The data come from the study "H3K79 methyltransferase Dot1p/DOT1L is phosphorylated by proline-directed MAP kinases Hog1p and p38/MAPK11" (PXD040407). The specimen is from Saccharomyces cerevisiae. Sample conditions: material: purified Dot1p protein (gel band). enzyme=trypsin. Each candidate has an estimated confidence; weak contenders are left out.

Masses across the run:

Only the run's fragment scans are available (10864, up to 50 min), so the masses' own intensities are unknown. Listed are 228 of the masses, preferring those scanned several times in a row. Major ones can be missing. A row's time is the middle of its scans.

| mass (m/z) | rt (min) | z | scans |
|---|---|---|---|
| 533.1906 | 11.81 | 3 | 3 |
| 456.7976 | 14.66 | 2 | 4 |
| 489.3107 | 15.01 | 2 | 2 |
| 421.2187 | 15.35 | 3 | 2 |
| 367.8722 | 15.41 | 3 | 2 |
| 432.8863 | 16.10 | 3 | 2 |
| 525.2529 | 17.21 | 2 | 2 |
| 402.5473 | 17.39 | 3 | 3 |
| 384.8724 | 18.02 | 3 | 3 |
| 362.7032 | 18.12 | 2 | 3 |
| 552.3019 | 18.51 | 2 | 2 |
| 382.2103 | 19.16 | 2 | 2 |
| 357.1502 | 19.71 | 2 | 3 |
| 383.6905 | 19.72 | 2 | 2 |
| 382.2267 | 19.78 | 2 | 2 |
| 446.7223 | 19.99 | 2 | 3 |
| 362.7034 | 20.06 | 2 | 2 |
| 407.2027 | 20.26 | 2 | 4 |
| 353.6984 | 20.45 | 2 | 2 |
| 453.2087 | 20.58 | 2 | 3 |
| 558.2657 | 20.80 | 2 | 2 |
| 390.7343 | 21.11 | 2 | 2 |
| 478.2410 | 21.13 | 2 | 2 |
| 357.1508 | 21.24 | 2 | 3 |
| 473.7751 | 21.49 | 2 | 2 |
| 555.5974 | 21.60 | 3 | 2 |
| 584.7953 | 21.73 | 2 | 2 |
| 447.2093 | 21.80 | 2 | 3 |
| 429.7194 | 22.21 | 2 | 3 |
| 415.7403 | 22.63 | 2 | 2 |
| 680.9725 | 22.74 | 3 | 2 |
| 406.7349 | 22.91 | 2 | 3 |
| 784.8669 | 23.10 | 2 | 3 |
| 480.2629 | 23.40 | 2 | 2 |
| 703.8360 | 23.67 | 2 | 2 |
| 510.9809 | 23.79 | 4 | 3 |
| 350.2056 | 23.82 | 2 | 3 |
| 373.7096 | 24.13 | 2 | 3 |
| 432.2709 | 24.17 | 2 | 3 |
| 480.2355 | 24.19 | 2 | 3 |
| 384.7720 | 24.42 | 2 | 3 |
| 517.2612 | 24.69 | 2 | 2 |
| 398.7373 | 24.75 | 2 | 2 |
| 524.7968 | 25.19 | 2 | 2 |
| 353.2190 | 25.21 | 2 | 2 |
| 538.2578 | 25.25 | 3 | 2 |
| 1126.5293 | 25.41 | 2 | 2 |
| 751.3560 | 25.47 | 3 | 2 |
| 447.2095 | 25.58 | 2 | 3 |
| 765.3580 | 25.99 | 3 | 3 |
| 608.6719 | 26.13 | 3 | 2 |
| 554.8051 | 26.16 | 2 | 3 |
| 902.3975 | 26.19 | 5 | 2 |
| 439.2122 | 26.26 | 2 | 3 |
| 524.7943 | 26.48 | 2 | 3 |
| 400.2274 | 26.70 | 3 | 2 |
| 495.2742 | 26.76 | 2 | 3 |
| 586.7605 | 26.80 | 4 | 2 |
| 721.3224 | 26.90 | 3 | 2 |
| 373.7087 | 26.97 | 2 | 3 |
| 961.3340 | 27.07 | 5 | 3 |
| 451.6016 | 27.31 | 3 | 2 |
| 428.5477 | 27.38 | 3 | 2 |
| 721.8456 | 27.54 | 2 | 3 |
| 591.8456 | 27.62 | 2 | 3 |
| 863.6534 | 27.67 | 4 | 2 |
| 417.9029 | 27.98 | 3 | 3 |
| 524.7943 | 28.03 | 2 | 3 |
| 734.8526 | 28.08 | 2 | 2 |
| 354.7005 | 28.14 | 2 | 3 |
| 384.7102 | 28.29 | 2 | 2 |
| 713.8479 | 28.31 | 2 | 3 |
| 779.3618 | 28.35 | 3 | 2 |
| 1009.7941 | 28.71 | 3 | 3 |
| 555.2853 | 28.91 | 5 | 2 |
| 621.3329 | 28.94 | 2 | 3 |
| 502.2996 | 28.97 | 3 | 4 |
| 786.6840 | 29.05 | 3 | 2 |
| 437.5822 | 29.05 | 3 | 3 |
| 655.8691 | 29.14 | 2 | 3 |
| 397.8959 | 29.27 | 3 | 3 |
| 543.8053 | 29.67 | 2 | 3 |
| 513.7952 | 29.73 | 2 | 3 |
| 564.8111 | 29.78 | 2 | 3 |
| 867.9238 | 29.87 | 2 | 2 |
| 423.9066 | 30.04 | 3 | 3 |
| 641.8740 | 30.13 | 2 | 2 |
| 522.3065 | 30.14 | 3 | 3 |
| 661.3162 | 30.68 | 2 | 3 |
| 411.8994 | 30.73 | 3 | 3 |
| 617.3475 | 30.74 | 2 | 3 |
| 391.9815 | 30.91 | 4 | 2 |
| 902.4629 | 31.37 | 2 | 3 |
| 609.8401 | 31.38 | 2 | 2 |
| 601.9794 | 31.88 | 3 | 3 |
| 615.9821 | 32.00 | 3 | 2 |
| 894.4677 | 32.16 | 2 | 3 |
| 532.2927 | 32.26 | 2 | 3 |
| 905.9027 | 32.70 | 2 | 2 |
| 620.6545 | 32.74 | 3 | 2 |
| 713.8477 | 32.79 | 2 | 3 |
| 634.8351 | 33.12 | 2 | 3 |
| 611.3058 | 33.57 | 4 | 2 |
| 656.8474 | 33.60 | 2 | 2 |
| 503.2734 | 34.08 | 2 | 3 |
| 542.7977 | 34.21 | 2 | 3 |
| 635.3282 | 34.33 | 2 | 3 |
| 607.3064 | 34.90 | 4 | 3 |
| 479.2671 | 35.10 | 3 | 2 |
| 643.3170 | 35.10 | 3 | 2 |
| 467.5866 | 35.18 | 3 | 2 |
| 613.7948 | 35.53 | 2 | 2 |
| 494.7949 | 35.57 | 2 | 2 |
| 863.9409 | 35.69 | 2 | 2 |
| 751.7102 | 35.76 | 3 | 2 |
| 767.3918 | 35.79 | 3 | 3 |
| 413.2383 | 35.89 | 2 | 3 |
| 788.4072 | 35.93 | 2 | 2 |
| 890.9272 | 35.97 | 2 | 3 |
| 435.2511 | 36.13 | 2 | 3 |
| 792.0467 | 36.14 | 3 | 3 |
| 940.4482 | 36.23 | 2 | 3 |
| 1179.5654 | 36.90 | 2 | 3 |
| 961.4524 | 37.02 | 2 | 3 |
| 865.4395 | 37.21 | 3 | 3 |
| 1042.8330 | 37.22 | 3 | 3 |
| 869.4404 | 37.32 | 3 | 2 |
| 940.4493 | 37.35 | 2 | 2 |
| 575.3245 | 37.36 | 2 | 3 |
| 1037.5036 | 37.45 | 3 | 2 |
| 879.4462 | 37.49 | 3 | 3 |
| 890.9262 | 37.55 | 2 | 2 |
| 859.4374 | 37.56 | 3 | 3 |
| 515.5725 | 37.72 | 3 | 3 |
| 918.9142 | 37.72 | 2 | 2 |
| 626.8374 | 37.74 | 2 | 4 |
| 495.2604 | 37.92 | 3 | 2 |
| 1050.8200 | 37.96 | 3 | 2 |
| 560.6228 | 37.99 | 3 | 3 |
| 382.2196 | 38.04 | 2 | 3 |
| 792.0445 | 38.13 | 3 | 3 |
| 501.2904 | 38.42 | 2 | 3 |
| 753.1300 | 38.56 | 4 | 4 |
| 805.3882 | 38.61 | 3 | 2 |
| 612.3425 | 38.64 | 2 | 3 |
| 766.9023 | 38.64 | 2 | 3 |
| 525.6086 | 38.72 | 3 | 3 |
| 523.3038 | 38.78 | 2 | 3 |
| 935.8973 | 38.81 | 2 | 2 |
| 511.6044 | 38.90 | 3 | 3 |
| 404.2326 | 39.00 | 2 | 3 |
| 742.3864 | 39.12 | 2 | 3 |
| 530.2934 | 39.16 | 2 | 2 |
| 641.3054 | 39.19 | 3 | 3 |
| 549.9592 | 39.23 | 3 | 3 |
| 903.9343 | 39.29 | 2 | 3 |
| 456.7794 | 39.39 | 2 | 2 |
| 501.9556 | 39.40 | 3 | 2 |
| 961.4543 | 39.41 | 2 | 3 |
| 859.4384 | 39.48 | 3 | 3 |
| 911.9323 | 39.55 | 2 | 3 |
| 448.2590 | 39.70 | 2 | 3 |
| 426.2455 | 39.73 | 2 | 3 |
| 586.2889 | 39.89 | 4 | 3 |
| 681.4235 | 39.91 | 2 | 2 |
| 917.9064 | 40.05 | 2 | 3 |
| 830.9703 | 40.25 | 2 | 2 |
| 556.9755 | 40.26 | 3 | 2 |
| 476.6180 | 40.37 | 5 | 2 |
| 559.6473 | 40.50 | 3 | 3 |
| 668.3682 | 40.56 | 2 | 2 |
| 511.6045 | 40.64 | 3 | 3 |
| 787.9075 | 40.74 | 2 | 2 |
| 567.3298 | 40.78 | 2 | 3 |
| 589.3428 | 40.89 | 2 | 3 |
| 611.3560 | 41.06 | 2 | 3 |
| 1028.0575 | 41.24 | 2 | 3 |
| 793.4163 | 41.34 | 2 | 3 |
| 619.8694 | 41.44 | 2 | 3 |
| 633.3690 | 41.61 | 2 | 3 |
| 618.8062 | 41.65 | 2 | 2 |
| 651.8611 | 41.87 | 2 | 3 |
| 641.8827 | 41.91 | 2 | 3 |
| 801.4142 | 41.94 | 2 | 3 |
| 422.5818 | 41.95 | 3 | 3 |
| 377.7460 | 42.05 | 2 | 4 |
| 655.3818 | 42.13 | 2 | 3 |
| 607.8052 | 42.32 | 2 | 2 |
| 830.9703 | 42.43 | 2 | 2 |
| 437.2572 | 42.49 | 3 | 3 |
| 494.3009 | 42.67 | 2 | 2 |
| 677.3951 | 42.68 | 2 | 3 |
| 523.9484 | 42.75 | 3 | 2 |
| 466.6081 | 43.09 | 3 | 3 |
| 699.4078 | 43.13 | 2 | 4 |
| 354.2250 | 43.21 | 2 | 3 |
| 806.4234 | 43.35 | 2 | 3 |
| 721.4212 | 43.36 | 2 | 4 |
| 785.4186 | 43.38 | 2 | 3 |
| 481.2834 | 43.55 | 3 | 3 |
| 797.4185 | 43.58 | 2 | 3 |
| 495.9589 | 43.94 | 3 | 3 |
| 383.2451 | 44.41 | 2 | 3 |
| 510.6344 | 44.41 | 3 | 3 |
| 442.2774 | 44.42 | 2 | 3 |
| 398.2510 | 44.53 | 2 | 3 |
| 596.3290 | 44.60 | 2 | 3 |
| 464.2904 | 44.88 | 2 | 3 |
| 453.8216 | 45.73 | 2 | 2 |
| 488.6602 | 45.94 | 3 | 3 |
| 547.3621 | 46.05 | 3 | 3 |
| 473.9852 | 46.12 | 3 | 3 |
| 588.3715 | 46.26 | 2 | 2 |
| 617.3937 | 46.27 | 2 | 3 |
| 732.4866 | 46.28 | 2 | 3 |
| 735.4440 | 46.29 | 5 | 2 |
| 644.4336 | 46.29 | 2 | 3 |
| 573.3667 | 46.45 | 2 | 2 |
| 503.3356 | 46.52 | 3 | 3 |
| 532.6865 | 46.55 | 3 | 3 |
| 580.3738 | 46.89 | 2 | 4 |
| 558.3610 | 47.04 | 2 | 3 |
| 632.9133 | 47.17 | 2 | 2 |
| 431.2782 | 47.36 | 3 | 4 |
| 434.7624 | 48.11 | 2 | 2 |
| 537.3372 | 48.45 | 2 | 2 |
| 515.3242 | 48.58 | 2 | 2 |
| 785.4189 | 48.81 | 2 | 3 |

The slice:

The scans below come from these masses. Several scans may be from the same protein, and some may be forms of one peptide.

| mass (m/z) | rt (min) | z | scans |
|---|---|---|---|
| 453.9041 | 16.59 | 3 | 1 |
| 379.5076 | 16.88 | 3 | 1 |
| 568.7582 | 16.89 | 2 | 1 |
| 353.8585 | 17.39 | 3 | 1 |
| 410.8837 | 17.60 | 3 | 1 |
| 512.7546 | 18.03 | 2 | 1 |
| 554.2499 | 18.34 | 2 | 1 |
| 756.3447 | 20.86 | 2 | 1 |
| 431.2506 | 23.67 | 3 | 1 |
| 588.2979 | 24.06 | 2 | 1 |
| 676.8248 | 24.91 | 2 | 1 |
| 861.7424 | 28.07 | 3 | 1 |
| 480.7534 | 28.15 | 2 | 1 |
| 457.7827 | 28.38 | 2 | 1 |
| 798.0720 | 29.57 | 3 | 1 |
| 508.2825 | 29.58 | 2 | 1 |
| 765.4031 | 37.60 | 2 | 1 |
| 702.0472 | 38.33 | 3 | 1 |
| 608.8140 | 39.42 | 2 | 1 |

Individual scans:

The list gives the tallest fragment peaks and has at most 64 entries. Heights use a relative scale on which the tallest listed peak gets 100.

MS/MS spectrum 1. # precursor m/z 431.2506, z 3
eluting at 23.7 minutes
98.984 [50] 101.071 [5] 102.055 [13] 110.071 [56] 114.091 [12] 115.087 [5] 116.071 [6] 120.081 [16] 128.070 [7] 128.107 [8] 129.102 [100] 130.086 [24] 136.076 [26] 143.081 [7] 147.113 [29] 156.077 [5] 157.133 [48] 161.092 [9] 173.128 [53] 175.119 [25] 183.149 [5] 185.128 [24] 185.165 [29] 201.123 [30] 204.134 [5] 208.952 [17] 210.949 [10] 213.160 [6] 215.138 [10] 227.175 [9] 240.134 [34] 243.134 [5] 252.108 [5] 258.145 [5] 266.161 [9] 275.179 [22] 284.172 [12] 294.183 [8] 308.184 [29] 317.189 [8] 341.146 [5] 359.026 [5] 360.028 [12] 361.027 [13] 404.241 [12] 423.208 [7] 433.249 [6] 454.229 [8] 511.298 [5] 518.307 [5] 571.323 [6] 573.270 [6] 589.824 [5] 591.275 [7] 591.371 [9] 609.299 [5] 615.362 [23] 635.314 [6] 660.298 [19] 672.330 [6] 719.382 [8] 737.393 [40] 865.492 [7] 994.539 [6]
Best match: IAIEKPENLHK (confidence 99%)
Source protein: BEM1-interacting protein 1 (BOI1, P38041)
Ions assigned: y1 at 147.113 | y2 at 284.172 | y4 at 511.298 | y6 at 737.393 | y7 at 865.492 | y7++ at 433.249 | y8 at 994.539 | y10++ at 589.824 | b2 at 185.128 | y1-H2O at 129.102 | y1-NH3 at 130.086 | y2-H2O at 266.161 | y6-H2O at 719.382 | a2 at 157.133 | internal PEN at 341.146 | internal PENL at 454.229 | immonium E at 102.055 | immonium H at 110.071

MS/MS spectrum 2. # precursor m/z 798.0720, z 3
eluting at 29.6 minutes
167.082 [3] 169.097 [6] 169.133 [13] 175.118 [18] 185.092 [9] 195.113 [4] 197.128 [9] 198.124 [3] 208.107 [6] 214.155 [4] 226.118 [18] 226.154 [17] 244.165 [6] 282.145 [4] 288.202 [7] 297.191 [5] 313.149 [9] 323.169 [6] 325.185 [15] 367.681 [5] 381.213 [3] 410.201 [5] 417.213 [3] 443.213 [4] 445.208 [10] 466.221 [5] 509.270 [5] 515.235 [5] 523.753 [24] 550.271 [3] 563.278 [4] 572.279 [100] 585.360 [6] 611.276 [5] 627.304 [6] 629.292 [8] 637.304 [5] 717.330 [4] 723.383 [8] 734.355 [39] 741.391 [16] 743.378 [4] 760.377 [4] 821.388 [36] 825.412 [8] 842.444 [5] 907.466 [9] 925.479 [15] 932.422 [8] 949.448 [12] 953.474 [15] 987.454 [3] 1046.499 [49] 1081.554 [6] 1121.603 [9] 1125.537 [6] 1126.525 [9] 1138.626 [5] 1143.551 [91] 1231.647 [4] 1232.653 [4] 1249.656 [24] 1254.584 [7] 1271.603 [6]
Best match: APKPPSYPSPVQPPQSPSFNNR (confidence 99%)
Source protein: BEM1-interacting protein 1 (BOI1, P38041)
Ions assigned: y1 at 175.118 | y4 at 550.271 | y5 at 637.304 | y6 at 734.355 | y6++ at 367.681 | y7 at 821.388 | y8 at 949.448 | y9 at 1046.499 | y9++ at 523.753 | y10 at 1143.551 | y10++ at 572.279 | y11 at 1271.603 | b2 at 169.097 | b3 at 297.191 | b7 at 741.391 | b9 at 925.479 | b11 at 1121.603 | b12 at 1249.656 | y6-NH3 at 717.330 | y8-NH3 at 932.422 | y8-H2O++ at 466.221 | y9-NH3++ at 515.235 | y10-H2O at 1125.537 | y10-NH3 at 1126.525 | y10-H2O++ at 563.278 | y11-NH3 at 1254.584 | y11-H2O++ at 627.304 | b7-H2O at 723.383 | b9-H2O at 907.466 | b12-H2O at 1231.647 | internal PS-H2O at 167.082 | internal PV-CO at 169.133 | internal PS at 185.092 | internal PP at 195.113 | internal PV at 197.128 | internal QP-CO at 198.124 | internal QP at 226.118 | internal PK at 226.154 | internal PPS at 282.145 | internal PQS at 313.149 | internal QPP at 323.169 | internal PVQ at 325.185 | internal PSPV at 381.213 | internal PPQS at 410.201 | internal PPSY at 445.208 | internal PSPVQ at 509.270 | internal PPSYPS at 629.292 | b12-H2O isotope at 1232.653

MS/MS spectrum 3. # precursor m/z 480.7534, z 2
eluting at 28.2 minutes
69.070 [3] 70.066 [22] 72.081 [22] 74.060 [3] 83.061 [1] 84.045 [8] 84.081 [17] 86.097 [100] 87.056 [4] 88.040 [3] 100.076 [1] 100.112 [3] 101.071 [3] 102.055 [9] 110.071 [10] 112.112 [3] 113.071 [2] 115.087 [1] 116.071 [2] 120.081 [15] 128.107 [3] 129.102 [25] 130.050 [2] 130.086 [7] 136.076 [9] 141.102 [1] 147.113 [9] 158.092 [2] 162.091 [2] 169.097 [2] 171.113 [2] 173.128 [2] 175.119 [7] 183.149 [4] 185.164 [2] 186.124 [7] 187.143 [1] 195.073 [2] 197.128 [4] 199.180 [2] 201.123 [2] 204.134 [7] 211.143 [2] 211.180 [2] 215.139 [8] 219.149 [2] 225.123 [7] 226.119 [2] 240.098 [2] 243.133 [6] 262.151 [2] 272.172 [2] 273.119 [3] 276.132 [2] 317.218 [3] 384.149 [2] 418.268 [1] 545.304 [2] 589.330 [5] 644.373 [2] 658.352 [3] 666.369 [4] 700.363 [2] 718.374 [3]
Best match: [+42.0106]-SLEGNTLGK (confidence 98%)
Source protein: BEM1-interacting protein 1 (BOI1, P38041)
Ions assigned: y1 at 147.113 | y2 at 204.134 | y3 at 317.218 | y4 at 418.268 | y6 at 589.330 | y7 at 718.374 | b1 at 130.050 | b2 at 243.133 | y1-H2O at 129.102 | y1-NH3 at 130.086 | y2-H2O at 186.124 | y4-NH3++ at 201.123 | y7-H2O at 700.363 | b2-H2O at 225.123 | a1 at 102.055 | a2 at 215.139 | internal LG at 171.113 | internal GNT at 273.119 | immonium T at 74.060 | immonium E-H2O at 84.045 | immonium K-NH3 at 84.081 | immonium L/I at 86.097 | immonium N at 87.056

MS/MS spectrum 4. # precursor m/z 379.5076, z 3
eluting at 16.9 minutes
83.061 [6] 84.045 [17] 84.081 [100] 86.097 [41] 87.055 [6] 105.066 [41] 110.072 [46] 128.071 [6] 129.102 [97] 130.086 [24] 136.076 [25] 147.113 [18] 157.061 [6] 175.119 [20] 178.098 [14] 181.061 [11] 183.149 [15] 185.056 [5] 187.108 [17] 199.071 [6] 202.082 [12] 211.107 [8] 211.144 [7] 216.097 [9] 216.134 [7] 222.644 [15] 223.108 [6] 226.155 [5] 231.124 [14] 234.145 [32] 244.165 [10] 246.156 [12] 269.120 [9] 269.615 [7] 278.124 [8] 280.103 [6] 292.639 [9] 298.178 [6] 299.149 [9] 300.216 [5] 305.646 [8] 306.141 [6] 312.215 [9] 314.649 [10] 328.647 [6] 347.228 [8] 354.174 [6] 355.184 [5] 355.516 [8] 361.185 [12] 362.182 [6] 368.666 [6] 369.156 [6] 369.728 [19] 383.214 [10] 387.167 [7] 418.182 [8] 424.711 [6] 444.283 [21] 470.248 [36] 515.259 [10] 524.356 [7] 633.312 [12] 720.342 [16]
Best match: SQSNSYSHAR (confidence 99%)
Source protein: BEM1-interacting protein 1 (BOI1, P38041)
Ions assigned: y1 at 175.119 | y2 at 246.156 | y3 at 383.214 | y4 at 470.248 | y5 at 633.312 | y6 at 720.342 | b2 at 216.097 | b2-NH3 at 199.071 | immonium Q-NH3 at 84.045 | immonium N at 87.055 | immonium H at 110.072 | immonium Y at 136.076

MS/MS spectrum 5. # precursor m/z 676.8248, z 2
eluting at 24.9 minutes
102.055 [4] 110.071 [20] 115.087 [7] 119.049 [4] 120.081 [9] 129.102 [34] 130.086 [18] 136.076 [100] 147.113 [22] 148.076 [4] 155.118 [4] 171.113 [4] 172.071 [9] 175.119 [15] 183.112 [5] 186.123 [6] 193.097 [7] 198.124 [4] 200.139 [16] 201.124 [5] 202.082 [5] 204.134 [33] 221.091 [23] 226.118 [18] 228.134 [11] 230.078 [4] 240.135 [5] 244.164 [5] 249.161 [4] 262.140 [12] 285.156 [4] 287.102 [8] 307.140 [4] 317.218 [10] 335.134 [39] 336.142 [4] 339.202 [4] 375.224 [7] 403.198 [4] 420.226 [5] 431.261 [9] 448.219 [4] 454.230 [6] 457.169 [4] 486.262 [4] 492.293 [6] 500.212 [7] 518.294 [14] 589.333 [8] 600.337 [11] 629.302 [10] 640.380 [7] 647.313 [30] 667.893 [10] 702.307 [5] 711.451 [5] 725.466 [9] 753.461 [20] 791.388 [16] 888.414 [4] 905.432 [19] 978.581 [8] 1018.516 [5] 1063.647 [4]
Best match: YGNLNDSASNIGK (confidence 99%)
Source protein: BEM1-interacting protein 1 (BOI1, P38041)
Ions assigned: y1 at 147.113 | y2 at 204.134 | y3 at 317.218 | y4 at 431.261 | y5 at 518.294 | y6 at 589.333 | y8 at 791.388 | y9 at 905.432 | y10 at 1018.516 | b2 at 221.091 | b3 at 335.134 | b4 at 448.219 | y1-H2O at 129.102 | y1-NH3 at 130.086 | y2-H2O at 186.123 | y9-NH3 at 888.414 | a2 at 193.097 | a3 at 307.140 | a4 at 420.226 | internal IG at 171.113 | internal GN at 172.071 | internal NL-CO at 200.139 | internal SN at 202.082 | internal NL at 228.134 | internal ND at 230.078 | internal GNL at 285.156 | immonium Y at 136.076

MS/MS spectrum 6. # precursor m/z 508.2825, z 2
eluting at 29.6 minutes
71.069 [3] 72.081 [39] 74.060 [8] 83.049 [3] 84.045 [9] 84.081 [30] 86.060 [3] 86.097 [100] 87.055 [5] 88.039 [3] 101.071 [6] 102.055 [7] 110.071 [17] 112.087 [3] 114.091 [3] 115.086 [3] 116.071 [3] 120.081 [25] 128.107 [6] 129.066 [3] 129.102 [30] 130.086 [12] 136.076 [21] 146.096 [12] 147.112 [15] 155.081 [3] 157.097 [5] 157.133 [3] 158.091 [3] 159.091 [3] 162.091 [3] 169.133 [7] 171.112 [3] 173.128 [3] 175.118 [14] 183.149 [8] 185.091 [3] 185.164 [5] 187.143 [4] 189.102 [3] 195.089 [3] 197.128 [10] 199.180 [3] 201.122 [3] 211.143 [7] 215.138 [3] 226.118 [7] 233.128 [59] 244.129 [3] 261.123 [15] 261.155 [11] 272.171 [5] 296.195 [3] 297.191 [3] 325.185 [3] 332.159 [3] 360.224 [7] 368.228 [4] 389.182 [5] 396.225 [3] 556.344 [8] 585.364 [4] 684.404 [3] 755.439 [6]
Best match: no confident match

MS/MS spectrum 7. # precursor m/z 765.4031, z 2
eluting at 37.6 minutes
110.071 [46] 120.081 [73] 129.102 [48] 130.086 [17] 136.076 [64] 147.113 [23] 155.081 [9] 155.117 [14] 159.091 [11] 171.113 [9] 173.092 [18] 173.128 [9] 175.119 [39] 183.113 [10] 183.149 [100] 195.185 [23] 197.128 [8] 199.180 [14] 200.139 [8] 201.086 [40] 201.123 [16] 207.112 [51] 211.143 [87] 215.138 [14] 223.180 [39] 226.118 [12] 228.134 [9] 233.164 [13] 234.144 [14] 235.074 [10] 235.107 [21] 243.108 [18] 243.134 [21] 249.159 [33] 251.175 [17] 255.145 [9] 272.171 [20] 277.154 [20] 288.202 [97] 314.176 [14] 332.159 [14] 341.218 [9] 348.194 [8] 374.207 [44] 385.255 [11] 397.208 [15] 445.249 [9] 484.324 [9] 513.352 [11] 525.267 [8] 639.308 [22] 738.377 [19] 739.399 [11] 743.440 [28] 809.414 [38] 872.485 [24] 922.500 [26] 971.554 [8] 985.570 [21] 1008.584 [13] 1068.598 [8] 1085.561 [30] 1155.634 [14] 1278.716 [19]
Best match: SFPLYIAVNQYSK (confidence 99%)
Source protein: BEM1-interacting protein 1 (BOI1, P38041)
Ions assigned: y1 at 147.113 | y2 at 234.144 | y3 at 397.208 | y4 at 525.267 | y5 at 639.308 | y6 at 738.377 | y7 at 809.414 | y8 at 922.500 | y9 at 1085.561 | b2 at 235.107 | b3 at 332.159 | y1-H2O at 129.102 | y1-NH3 at 130.086 | a2 at 207.112 | internal YIA at 348.194 | internal PLY at 374.207 | immonium F at 120.081 | immonium Y at 136.076

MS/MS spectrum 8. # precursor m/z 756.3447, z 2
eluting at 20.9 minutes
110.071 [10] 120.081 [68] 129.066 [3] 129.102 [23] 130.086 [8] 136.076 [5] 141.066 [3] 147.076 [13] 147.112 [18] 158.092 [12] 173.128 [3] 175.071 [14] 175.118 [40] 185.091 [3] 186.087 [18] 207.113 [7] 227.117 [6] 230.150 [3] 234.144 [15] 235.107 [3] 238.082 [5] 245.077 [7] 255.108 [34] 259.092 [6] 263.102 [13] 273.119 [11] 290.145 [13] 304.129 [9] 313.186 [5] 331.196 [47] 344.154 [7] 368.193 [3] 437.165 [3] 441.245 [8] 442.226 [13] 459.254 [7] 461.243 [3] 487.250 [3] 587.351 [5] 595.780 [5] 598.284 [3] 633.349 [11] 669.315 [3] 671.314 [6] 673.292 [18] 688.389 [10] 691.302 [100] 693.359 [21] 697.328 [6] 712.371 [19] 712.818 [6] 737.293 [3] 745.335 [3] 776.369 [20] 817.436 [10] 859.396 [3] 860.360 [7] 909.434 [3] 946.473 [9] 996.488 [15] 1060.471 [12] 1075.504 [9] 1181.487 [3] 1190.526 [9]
Best match: SSFDEEETKQPSK (confidence 99%)
Source protein: BEM1-interacting protein 1 (BOI1, P38041)
Ions assigned: y1 at 147.112 | y2 at 234.144 | y3 at 331.196 | y4 at 459.254 | y5 at 587.351 | y6 at 688.389 | y7 at 817.436 | y8 at 946.473 | y10++ at 595.780 | y11++ at 669.315 | y12++ at 712.818 | b2 at 175.071 | b4 at 437.165 | b10 at 1181.487 | y1-H2O at 129.102 | y1-NH3 at 130.086 | y3-H2O at 313.186 | y4-H2O at 441.245 | y4-NH3 at 442.226 | b3-H2O at 304.129 | a2 at 147.076 | internal ETKQ at 487.250 | immonium F at 120.081

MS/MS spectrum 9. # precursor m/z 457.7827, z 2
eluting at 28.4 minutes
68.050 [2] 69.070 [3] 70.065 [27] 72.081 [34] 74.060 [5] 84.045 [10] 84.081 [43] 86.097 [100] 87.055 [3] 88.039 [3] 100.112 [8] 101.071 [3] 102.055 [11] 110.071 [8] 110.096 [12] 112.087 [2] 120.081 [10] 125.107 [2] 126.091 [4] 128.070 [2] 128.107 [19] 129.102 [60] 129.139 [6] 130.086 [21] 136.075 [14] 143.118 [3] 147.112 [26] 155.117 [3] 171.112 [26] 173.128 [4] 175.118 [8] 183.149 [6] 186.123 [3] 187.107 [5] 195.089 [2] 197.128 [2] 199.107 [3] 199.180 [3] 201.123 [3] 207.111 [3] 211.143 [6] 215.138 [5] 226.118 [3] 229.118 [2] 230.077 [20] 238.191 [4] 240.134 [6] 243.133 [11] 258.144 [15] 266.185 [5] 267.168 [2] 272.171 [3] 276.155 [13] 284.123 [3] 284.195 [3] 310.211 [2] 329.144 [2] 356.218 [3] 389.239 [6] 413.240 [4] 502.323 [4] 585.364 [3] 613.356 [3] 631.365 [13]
Best match: unidentified

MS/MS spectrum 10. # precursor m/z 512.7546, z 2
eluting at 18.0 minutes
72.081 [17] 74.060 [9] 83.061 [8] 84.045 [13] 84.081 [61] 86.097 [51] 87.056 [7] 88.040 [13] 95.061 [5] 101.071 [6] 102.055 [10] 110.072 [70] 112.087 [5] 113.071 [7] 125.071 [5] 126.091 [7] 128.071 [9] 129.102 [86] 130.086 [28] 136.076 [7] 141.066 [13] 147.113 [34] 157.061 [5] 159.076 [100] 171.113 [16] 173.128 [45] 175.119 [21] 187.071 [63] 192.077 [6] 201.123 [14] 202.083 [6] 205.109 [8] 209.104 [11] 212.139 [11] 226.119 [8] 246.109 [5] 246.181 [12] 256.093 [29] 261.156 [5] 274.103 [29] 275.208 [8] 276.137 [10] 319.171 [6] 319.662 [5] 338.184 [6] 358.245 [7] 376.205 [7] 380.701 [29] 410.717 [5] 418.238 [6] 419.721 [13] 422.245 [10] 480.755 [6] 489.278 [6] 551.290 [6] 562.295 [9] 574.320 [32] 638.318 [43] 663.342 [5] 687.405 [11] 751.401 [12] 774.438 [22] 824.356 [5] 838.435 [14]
Best match: DASLSEM[+15.9949]KK (confidence 99%)
Source protein: BEM1-interacting protein 1 (BOI1, P38041)
Ions assigned: y1 at 147.113 | y2 at 275.208 | y3 at 422.245 | y4 at 551.290 | y5 at 638.318 | y5++ at 319.662 | y6 at 751.401 | y6++ at 376.205 | y7 at 838.435 | y7++ at 419.721 | b2 at 187.071 | b3 at 274.103 | y1-H2O at 129.102 | y1-NH3 at 130.086 | y3-CH4SO at 358.245 | y5-CH4SO at 574.320 | y6-CH4SO at 687.405 | y7-CH4SO at 774.438 | y7-H2O++ at 410.717 | b3-H2O at 256.093 | a1 at 88.040 | a2 at 159.076 | a3 at 246.109 | precursor-CH4SO++ at 480.755 | internal SL-CO at 173.128 | internal SL at 201.123 | internal M[+15.9949]K at 276.137 | immonium E-H2O at 84.045 | immonium K-NH3 at 84.081 | immonium L/I at 86.097 | immonium E at 102.055

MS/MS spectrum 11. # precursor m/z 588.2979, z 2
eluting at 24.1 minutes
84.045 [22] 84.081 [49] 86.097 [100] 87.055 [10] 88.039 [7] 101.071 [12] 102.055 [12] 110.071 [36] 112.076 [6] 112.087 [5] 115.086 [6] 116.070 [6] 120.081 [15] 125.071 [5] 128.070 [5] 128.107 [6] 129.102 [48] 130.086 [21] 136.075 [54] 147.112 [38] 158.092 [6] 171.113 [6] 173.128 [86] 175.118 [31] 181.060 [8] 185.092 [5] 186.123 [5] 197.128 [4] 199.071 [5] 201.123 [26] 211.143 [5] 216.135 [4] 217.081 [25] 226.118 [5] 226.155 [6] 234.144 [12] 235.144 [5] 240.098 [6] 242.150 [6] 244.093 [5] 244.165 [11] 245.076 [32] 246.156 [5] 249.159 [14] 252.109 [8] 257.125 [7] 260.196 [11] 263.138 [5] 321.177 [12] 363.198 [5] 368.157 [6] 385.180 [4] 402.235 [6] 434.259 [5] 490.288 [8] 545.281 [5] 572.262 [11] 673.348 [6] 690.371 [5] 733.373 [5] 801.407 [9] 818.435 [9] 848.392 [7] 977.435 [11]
Best match: DEIQQQISSK (confidence 99%)
Source protein: BEM1-interacting protein 1 (BOI1, P38041)
Ions assigned: y1 at 147.112 | y2 at 234.144 | y3 at 321.177 | y4 at 434.259 | y6 at 690.371 | y7 at 818.435 | b2 at 245.076 | y1-H2O at 129.102 | y1-NH3 at 130.086 | y2-H2O at 216.135 | y6-NH3 at 673.348 | y7-NH3 at 801.407 | a1 at 88.039 | a2 at 217.081 | internal QQQ at 385.180 | immonium E-H2O at 84.045 | immonium K-NH3 at 84.081 | immonium L/I at 86.097 | immonium Q at 101.071 | immonium E at 102.055

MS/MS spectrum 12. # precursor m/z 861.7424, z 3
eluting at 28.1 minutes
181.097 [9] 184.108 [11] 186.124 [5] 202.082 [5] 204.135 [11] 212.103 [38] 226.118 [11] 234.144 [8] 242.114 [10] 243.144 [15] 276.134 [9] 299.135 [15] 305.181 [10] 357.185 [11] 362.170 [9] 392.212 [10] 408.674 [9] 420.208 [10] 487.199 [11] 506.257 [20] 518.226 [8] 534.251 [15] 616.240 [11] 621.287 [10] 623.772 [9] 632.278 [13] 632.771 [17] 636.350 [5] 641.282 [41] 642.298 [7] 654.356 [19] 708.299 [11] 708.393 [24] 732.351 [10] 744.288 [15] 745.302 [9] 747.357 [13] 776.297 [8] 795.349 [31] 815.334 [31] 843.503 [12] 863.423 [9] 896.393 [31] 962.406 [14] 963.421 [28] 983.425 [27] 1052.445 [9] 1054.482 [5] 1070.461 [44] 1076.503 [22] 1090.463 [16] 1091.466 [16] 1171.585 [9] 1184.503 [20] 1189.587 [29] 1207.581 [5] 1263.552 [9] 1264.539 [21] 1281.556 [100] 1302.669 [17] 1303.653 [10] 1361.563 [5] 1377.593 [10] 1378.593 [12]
Best match: NKNPTVYSN[+0.9840]GLIPNSSTSSDNSTGK (confidence 95%)
Source protein: BEM1-interacting protein 1 (BOI1, P38041)
Ions assigned: y2 at 204.135 | y3 at 305.181 | y4 at 392.212 | y5 at 506.257 | y6 at 621.287 | y8 at 795.349 | y9 at 896.393 | y10 at 983.425 | y11 at 1070.461 | y12 at 1184.503 | y13 at 1281.556 | y13++ at 641.282 | b2 at 243.144 | b3 at 357.185 | b6 at 654.356 | b10 at 1076.503 | b11 at 1189.587 | b12 at 1302.669 | y2-H2O at 186.124 | y11-H2O at 1052.445 | y13-H2O at 1263.552 | y13-NH3 at 1264.539 | y13-H2O++ at 632.278 | y13-NH3++ at 632.771 | b2-NH3 at 226.118 | b6-H2O at 636.350 | b11-H2O at 1171.585 | internal NP-CO at 184.108 | internal NS at 202.082 | internal NP at 212.103 | internal PNS at 299.135

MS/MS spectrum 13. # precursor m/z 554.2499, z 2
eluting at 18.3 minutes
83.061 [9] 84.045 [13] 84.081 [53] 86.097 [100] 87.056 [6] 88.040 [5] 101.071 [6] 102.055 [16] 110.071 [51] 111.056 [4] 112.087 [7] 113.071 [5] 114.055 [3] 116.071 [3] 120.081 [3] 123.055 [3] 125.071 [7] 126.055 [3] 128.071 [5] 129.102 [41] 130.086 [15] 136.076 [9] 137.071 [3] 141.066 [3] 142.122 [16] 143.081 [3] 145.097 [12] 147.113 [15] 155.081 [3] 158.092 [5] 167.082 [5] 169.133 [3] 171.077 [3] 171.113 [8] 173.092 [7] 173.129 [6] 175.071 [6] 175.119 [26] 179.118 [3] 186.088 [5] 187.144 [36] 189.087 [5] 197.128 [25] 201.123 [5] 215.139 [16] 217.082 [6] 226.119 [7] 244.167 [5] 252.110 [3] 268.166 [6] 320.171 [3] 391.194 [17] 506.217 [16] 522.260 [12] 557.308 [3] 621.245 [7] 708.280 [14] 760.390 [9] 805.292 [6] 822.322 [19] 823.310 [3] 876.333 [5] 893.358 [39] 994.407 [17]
Best match: ITANSDDSER (confidence 99%)
Source protein: ADP-ribosylation factor GTPase-activating protein effector protein 1 (AGE1, Q04412)
Ions assigned: y1 at 175.119 | y3 at 391.194 | y4 at 506.217 | y5 at 621.245 | y6 at 708.280 | y7 at 822.322 | y8 at 893.358 | y9 at 994.407 | b2 at 215.139 | y1-NH3 at 158.092 | y7-NH3 at 805.292 | y8-NH3 at 876.333 | b2-H2O at 197.128 | b3-H2O at 268.166 | a2 at 187.144 | internal TA-CO at 145.097 | internal TA-H2O at 155.081 | internal TA at 173.092 | internal AN at 186.088 | internal SE-CO at 189.087 | internal SE at 217.082 | immonium E-H2O at 84.045 | immonium L/I at 86.097 | immonium N at 87.056 | immonium D at 88.040 | immonium E at 102.055 | immonium R-NH3 at 112.087

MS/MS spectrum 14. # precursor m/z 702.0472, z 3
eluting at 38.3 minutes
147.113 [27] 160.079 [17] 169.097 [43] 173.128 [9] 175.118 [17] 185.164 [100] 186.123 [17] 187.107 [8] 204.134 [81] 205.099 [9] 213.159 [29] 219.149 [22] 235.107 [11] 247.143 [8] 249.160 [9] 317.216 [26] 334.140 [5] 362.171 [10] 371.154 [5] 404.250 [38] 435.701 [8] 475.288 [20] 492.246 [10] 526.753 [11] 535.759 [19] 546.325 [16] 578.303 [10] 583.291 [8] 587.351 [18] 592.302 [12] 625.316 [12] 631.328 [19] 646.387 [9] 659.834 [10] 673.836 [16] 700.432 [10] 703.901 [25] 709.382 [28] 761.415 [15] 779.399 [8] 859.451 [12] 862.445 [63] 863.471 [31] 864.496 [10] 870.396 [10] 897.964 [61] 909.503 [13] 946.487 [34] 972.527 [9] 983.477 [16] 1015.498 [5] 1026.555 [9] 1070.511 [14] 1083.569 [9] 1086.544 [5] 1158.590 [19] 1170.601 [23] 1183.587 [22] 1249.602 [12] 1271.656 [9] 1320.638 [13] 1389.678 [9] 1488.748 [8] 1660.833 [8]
Best match: VLPASDDDRLISLYAASLGK (confidence 99%)
Source protein: BEM1-interacting protein 1 (BOI1, P38041)
Ions assigned: y1 at 147.113 | y2 at 204.134 | y3 at 317.216 | y4 at 404.250 | y5 at 475.288 | y6 at 546.325 | y7 at 709.382 | y9 at 909.503 | y12++ at 646.387 | y13++ at 703.901 | y14++ at 761.415 | y16++ at 862.445 | y17++ at 897.964 | y18++ at 946.487 | y18+++ at 631.328 | b2 at 213.159 | y2-H2O at 186.123 | y2-NH3 at 187.107 | a2 at 185.164 | internal PA at 169.097 | internal YA at 235.107 | internal PASD at 371.154

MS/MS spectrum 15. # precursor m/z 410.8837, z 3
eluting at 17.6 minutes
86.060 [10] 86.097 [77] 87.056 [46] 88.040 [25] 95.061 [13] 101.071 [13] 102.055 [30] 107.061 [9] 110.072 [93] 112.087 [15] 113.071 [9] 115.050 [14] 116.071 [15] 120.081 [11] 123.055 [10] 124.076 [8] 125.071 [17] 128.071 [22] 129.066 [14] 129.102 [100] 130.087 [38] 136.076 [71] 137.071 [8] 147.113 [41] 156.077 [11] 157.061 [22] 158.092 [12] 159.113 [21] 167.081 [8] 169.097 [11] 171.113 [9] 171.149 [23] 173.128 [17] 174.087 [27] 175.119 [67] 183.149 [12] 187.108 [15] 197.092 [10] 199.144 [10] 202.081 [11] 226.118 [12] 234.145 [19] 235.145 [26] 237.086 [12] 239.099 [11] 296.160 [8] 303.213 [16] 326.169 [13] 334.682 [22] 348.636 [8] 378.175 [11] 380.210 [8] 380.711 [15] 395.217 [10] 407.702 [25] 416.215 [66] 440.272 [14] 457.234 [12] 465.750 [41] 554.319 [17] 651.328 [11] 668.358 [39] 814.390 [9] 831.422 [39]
Best match: NSVVYNNHKR (confidence 99%)
Source protein: BEM1-interacting protein 1 (BOI1, P38041)
Ions assigned: y1 at 175.119 | y2 at 303.213 | y3 at 440.272 | y4 at 554.319 | y5 at 668.358 | y5++ at 334.682 | y6 at 831.422 | y6++ at 416.215 | y7++ at 465.750 | b2 at 202.081 | y1-NH3 at 158.092 | y5-NH3 at 651.328 | y5-NH3++ at 326.169 | y6-NH3 at 814.390 | y6-NH3++ at 407.702 | y7-NH3++ at 457.234 | a1 at 87.056 | a2 at 174.087 | internal SV-CO at 159.113 | internal SV-H2O at 169.097 | internal VV-CO at 171.149 | internal SV at 187.108 | internal VV at 199.144 | immonium H at 110.072 | immonium R-NH3 at 112.087 | immonium Y at 136.076

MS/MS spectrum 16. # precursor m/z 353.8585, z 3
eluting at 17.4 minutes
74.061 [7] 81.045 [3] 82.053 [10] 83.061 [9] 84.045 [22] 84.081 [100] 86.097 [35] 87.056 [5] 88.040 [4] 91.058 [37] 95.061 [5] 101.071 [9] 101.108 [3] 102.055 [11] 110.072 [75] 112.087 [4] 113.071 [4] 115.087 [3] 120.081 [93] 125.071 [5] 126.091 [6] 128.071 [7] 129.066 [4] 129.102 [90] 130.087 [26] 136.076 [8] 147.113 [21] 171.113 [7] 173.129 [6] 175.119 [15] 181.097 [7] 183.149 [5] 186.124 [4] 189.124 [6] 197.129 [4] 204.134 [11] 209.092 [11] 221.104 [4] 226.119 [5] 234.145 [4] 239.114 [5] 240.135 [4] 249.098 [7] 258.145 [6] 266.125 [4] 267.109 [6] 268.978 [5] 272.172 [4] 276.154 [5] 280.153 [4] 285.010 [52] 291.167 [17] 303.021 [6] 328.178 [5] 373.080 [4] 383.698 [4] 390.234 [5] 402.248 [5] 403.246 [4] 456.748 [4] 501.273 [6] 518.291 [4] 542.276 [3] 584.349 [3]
Best match: FKEHQVSGK (confidence 99%)
Source protein: BEM1-interacting protein 1 (BOI1, P38041)
Ions assigned: y1 at 147.113 | y1++ at 74.061 | y2 at 204.134 | y3 at 291.167 | y4 at 390.234 | y5 at 518.291 | y6++ at 328.178 | y8++ at 456.748 | b4 at 542.276 | y1-H2O at 129.102 | y1-NH3 at 130.087 | y2-H2O at 186.124 | y5-NH3 at 501.273 | y7-H2O++ at 383.698 | immonium E-H2O at 84.045 | immonium K-NH3 at 84.081 | immonium Q at 101.071 | immonium K at 101.108 | immonium E at 102.055 | immonium H at 110.072 | immonium F at 120.081

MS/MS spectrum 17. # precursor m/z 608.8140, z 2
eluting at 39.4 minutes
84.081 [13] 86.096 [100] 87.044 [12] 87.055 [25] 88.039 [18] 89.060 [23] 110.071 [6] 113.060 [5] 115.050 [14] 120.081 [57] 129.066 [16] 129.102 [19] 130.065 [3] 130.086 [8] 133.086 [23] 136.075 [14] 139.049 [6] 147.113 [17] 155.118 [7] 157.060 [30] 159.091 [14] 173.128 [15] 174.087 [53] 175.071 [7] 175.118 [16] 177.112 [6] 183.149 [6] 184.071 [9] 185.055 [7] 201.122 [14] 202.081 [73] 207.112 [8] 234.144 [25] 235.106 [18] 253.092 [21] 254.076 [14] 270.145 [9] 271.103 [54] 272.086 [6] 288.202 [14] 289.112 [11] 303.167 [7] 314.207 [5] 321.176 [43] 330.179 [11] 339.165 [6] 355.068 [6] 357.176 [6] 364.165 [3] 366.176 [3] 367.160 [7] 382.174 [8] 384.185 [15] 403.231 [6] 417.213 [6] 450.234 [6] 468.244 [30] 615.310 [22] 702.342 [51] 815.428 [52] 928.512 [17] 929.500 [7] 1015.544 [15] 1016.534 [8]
Best match: NSSILSFFSSK (confidence 99%)
Source protein: BEM1-interacting protein 1 (BOI1, P38041)
Ions assigned: y1 at 147.113 | y2 at 234.144 | y3 at 321.176 | y4 at 468.244 | y5 at 615.310 | y6 at 702.342 | y7 at 815.428 | y8 at 928.512 | y9 at 1015.544 | b2 at 202.081 | b3 at 289.112 | y1-H2O at 129.102 | y1-NH3 at 130.086 | y3-H2O at 303.167 | y4-H2O at 450.234 | b2-H2O at 184.071 | b2-NH3 at 185.055 | b3-H2O at 271.103 | b3-NH3 at 272.086 | b4-H2O at 384.185 | a1 at 87.055 | a2 at 174.087 | internal SS-H2O at 157.060 | internal SI-CO at 173.128 | internal SS at 175.071 | internal SI at 201.122 | internal SF-CO at 207.112 | internal SF at 235.106 | internal SIL at 314.207 | internal SFF-H2O at 364.165 | internal SFF at 382.174 | immonium K-NH3 at 84.081 | immonium L/I at 86.096 | immonium F at 120.081

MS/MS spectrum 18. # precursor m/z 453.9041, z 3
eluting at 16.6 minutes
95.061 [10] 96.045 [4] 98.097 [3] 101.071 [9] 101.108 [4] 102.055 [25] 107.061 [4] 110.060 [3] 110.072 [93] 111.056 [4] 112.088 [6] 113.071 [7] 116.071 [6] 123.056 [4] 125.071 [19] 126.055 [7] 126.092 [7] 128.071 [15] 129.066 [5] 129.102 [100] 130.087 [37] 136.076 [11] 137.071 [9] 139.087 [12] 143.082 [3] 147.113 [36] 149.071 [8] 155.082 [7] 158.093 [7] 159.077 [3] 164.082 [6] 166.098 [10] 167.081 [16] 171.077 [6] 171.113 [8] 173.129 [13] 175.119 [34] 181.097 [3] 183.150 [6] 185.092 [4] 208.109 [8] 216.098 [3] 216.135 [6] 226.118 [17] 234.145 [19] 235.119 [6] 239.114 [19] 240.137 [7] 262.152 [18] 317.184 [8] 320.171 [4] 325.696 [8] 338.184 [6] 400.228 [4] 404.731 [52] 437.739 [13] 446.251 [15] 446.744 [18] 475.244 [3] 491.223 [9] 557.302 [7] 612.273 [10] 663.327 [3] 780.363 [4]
Best match: unidentified

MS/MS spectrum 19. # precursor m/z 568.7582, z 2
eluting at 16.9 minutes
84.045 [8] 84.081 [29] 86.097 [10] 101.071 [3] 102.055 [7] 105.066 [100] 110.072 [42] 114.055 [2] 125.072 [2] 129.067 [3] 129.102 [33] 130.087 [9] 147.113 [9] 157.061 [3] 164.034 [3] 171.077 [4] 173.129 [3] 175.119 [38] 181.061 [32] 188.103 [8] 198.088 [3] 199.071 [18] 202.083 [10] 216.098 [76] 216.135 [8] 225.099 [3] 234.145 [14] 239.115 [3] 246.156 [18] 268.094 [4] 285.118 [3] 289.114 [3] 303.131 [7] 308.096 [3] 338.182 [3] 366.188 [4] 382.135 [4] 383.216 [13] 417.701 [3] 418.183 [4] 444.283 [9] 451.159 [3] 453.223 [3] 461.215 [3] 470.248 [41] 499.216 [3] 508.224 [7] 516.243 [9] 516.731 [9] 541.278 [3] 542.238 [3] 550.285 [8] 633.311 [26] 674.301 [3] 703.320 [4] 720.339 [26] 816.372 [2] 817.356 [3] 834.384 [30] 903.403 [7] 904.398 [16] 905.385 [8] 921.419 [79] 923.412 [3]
Same neutral mass as scan 4, at another charge and at about the same time. The peaks in common include that scan's b2, y1, y2, y3, y4, y5 and y6.
Best match: SQSNSYSHAR (confidence 99%)
Source protein: BEM1-interacting protein 1 (BOI1, P38041)
Ions assigned: y1 at 175.119 | y2 at 246.156 | y3 at 383.216 | y4 at 470.248 | y5 at 633.311 | y6 at 720.339 | y7 at 834.384 | y7++ at 417.701 | y8 at 921.419 | y8++ at 461.215 | b2 at 216.098 | b3 at 303.131 | y3-NH3 at 366.188 | y4-NH3 at 453.223 | y6-NH3 at 703.320 | y7-H2O at 816.372 | y7-NH3 at 817.356 | y8-H2O at 903.403 | y8-NH3 at 904.398 | y9-H2O++ at 516.243 | y9-NH3++ at 516.731 | b2-H2O at 198.088 | b2-NH3 at 199.071 | b3-H2O at 285.118 | a2 at 188.103 | internal SN at 202.083 | internal SH at 225.099 | internal SNS at 289.114 | immonium Q-NH3 at 84.045 | immonium Q at 101.071 | immonium H at 110.072

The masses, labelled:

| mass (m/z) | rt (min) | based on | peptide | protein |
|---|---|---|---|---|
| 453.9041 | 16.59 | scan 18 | unknown | - |
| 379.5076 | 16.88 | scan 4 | SQSNSYSHAR | BOI1 |
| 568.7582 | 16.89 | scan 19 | SQSNSYSHAR | BOI1 |
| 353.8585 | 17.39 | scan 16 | FKEHQVSGK | BOI1 |
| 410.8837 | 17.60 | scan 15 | NSVVYNNHKR | BOI1 |
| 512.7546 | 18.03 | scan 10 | DASLSEM[+15.9949]KK | BOI1 |
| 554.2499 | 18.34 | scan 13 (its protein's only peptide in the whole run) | ITANSDDSER | AGE1 (rests on one peptide) |
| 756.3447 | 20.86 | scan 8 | SSFDEEETKQPSK | BOI1 |
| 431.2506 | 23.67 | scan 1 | IAIEKPENLHK | BOI1 |
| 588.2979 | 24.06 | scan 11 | DEIQQQISSK | BOI1 |
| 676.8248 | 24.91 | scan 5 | YGNLNDSASNIGK | BOI1 |
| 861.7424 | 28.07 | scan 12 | NKNPTVYSN[+0.9840]GLIPNSSTSSDNSTGK | BOI1 |
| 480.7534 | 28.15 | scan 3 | [+42.0106]-SLEGNTLGK | BOI1 |
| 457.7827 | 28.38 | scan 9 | unknown | - |
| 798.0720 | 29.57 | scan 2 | APKPPSYPSPVQPPQSPSFNNR | BOI1 |
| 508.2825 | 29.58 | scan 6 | unknown | - |
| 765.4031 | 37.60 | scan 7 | SFPLYIAVNQYSK | BOI1 |
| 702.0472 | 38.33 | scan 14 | VLPASDDDRLISLYAASLGK | BOI1 |
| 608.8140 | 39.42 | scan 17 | NSSILSFFSSK | BOI1 |

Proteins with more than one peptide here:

- Scans 1, 2, 3, 4, 5, 7, 8, 10, 11, 12, 14, 15, 16, 17 and 19: 14 peptides of BEM1-interacting protein 1 (BOI1, P38041). These scans cover residues 2-10, 14-26, 75-85, 98-110, 250-258, 325-334, 397-418, 436-460, 513-522, 544-556, 576-584, 588-598, 624-633 and 828-847 of its 980 residues.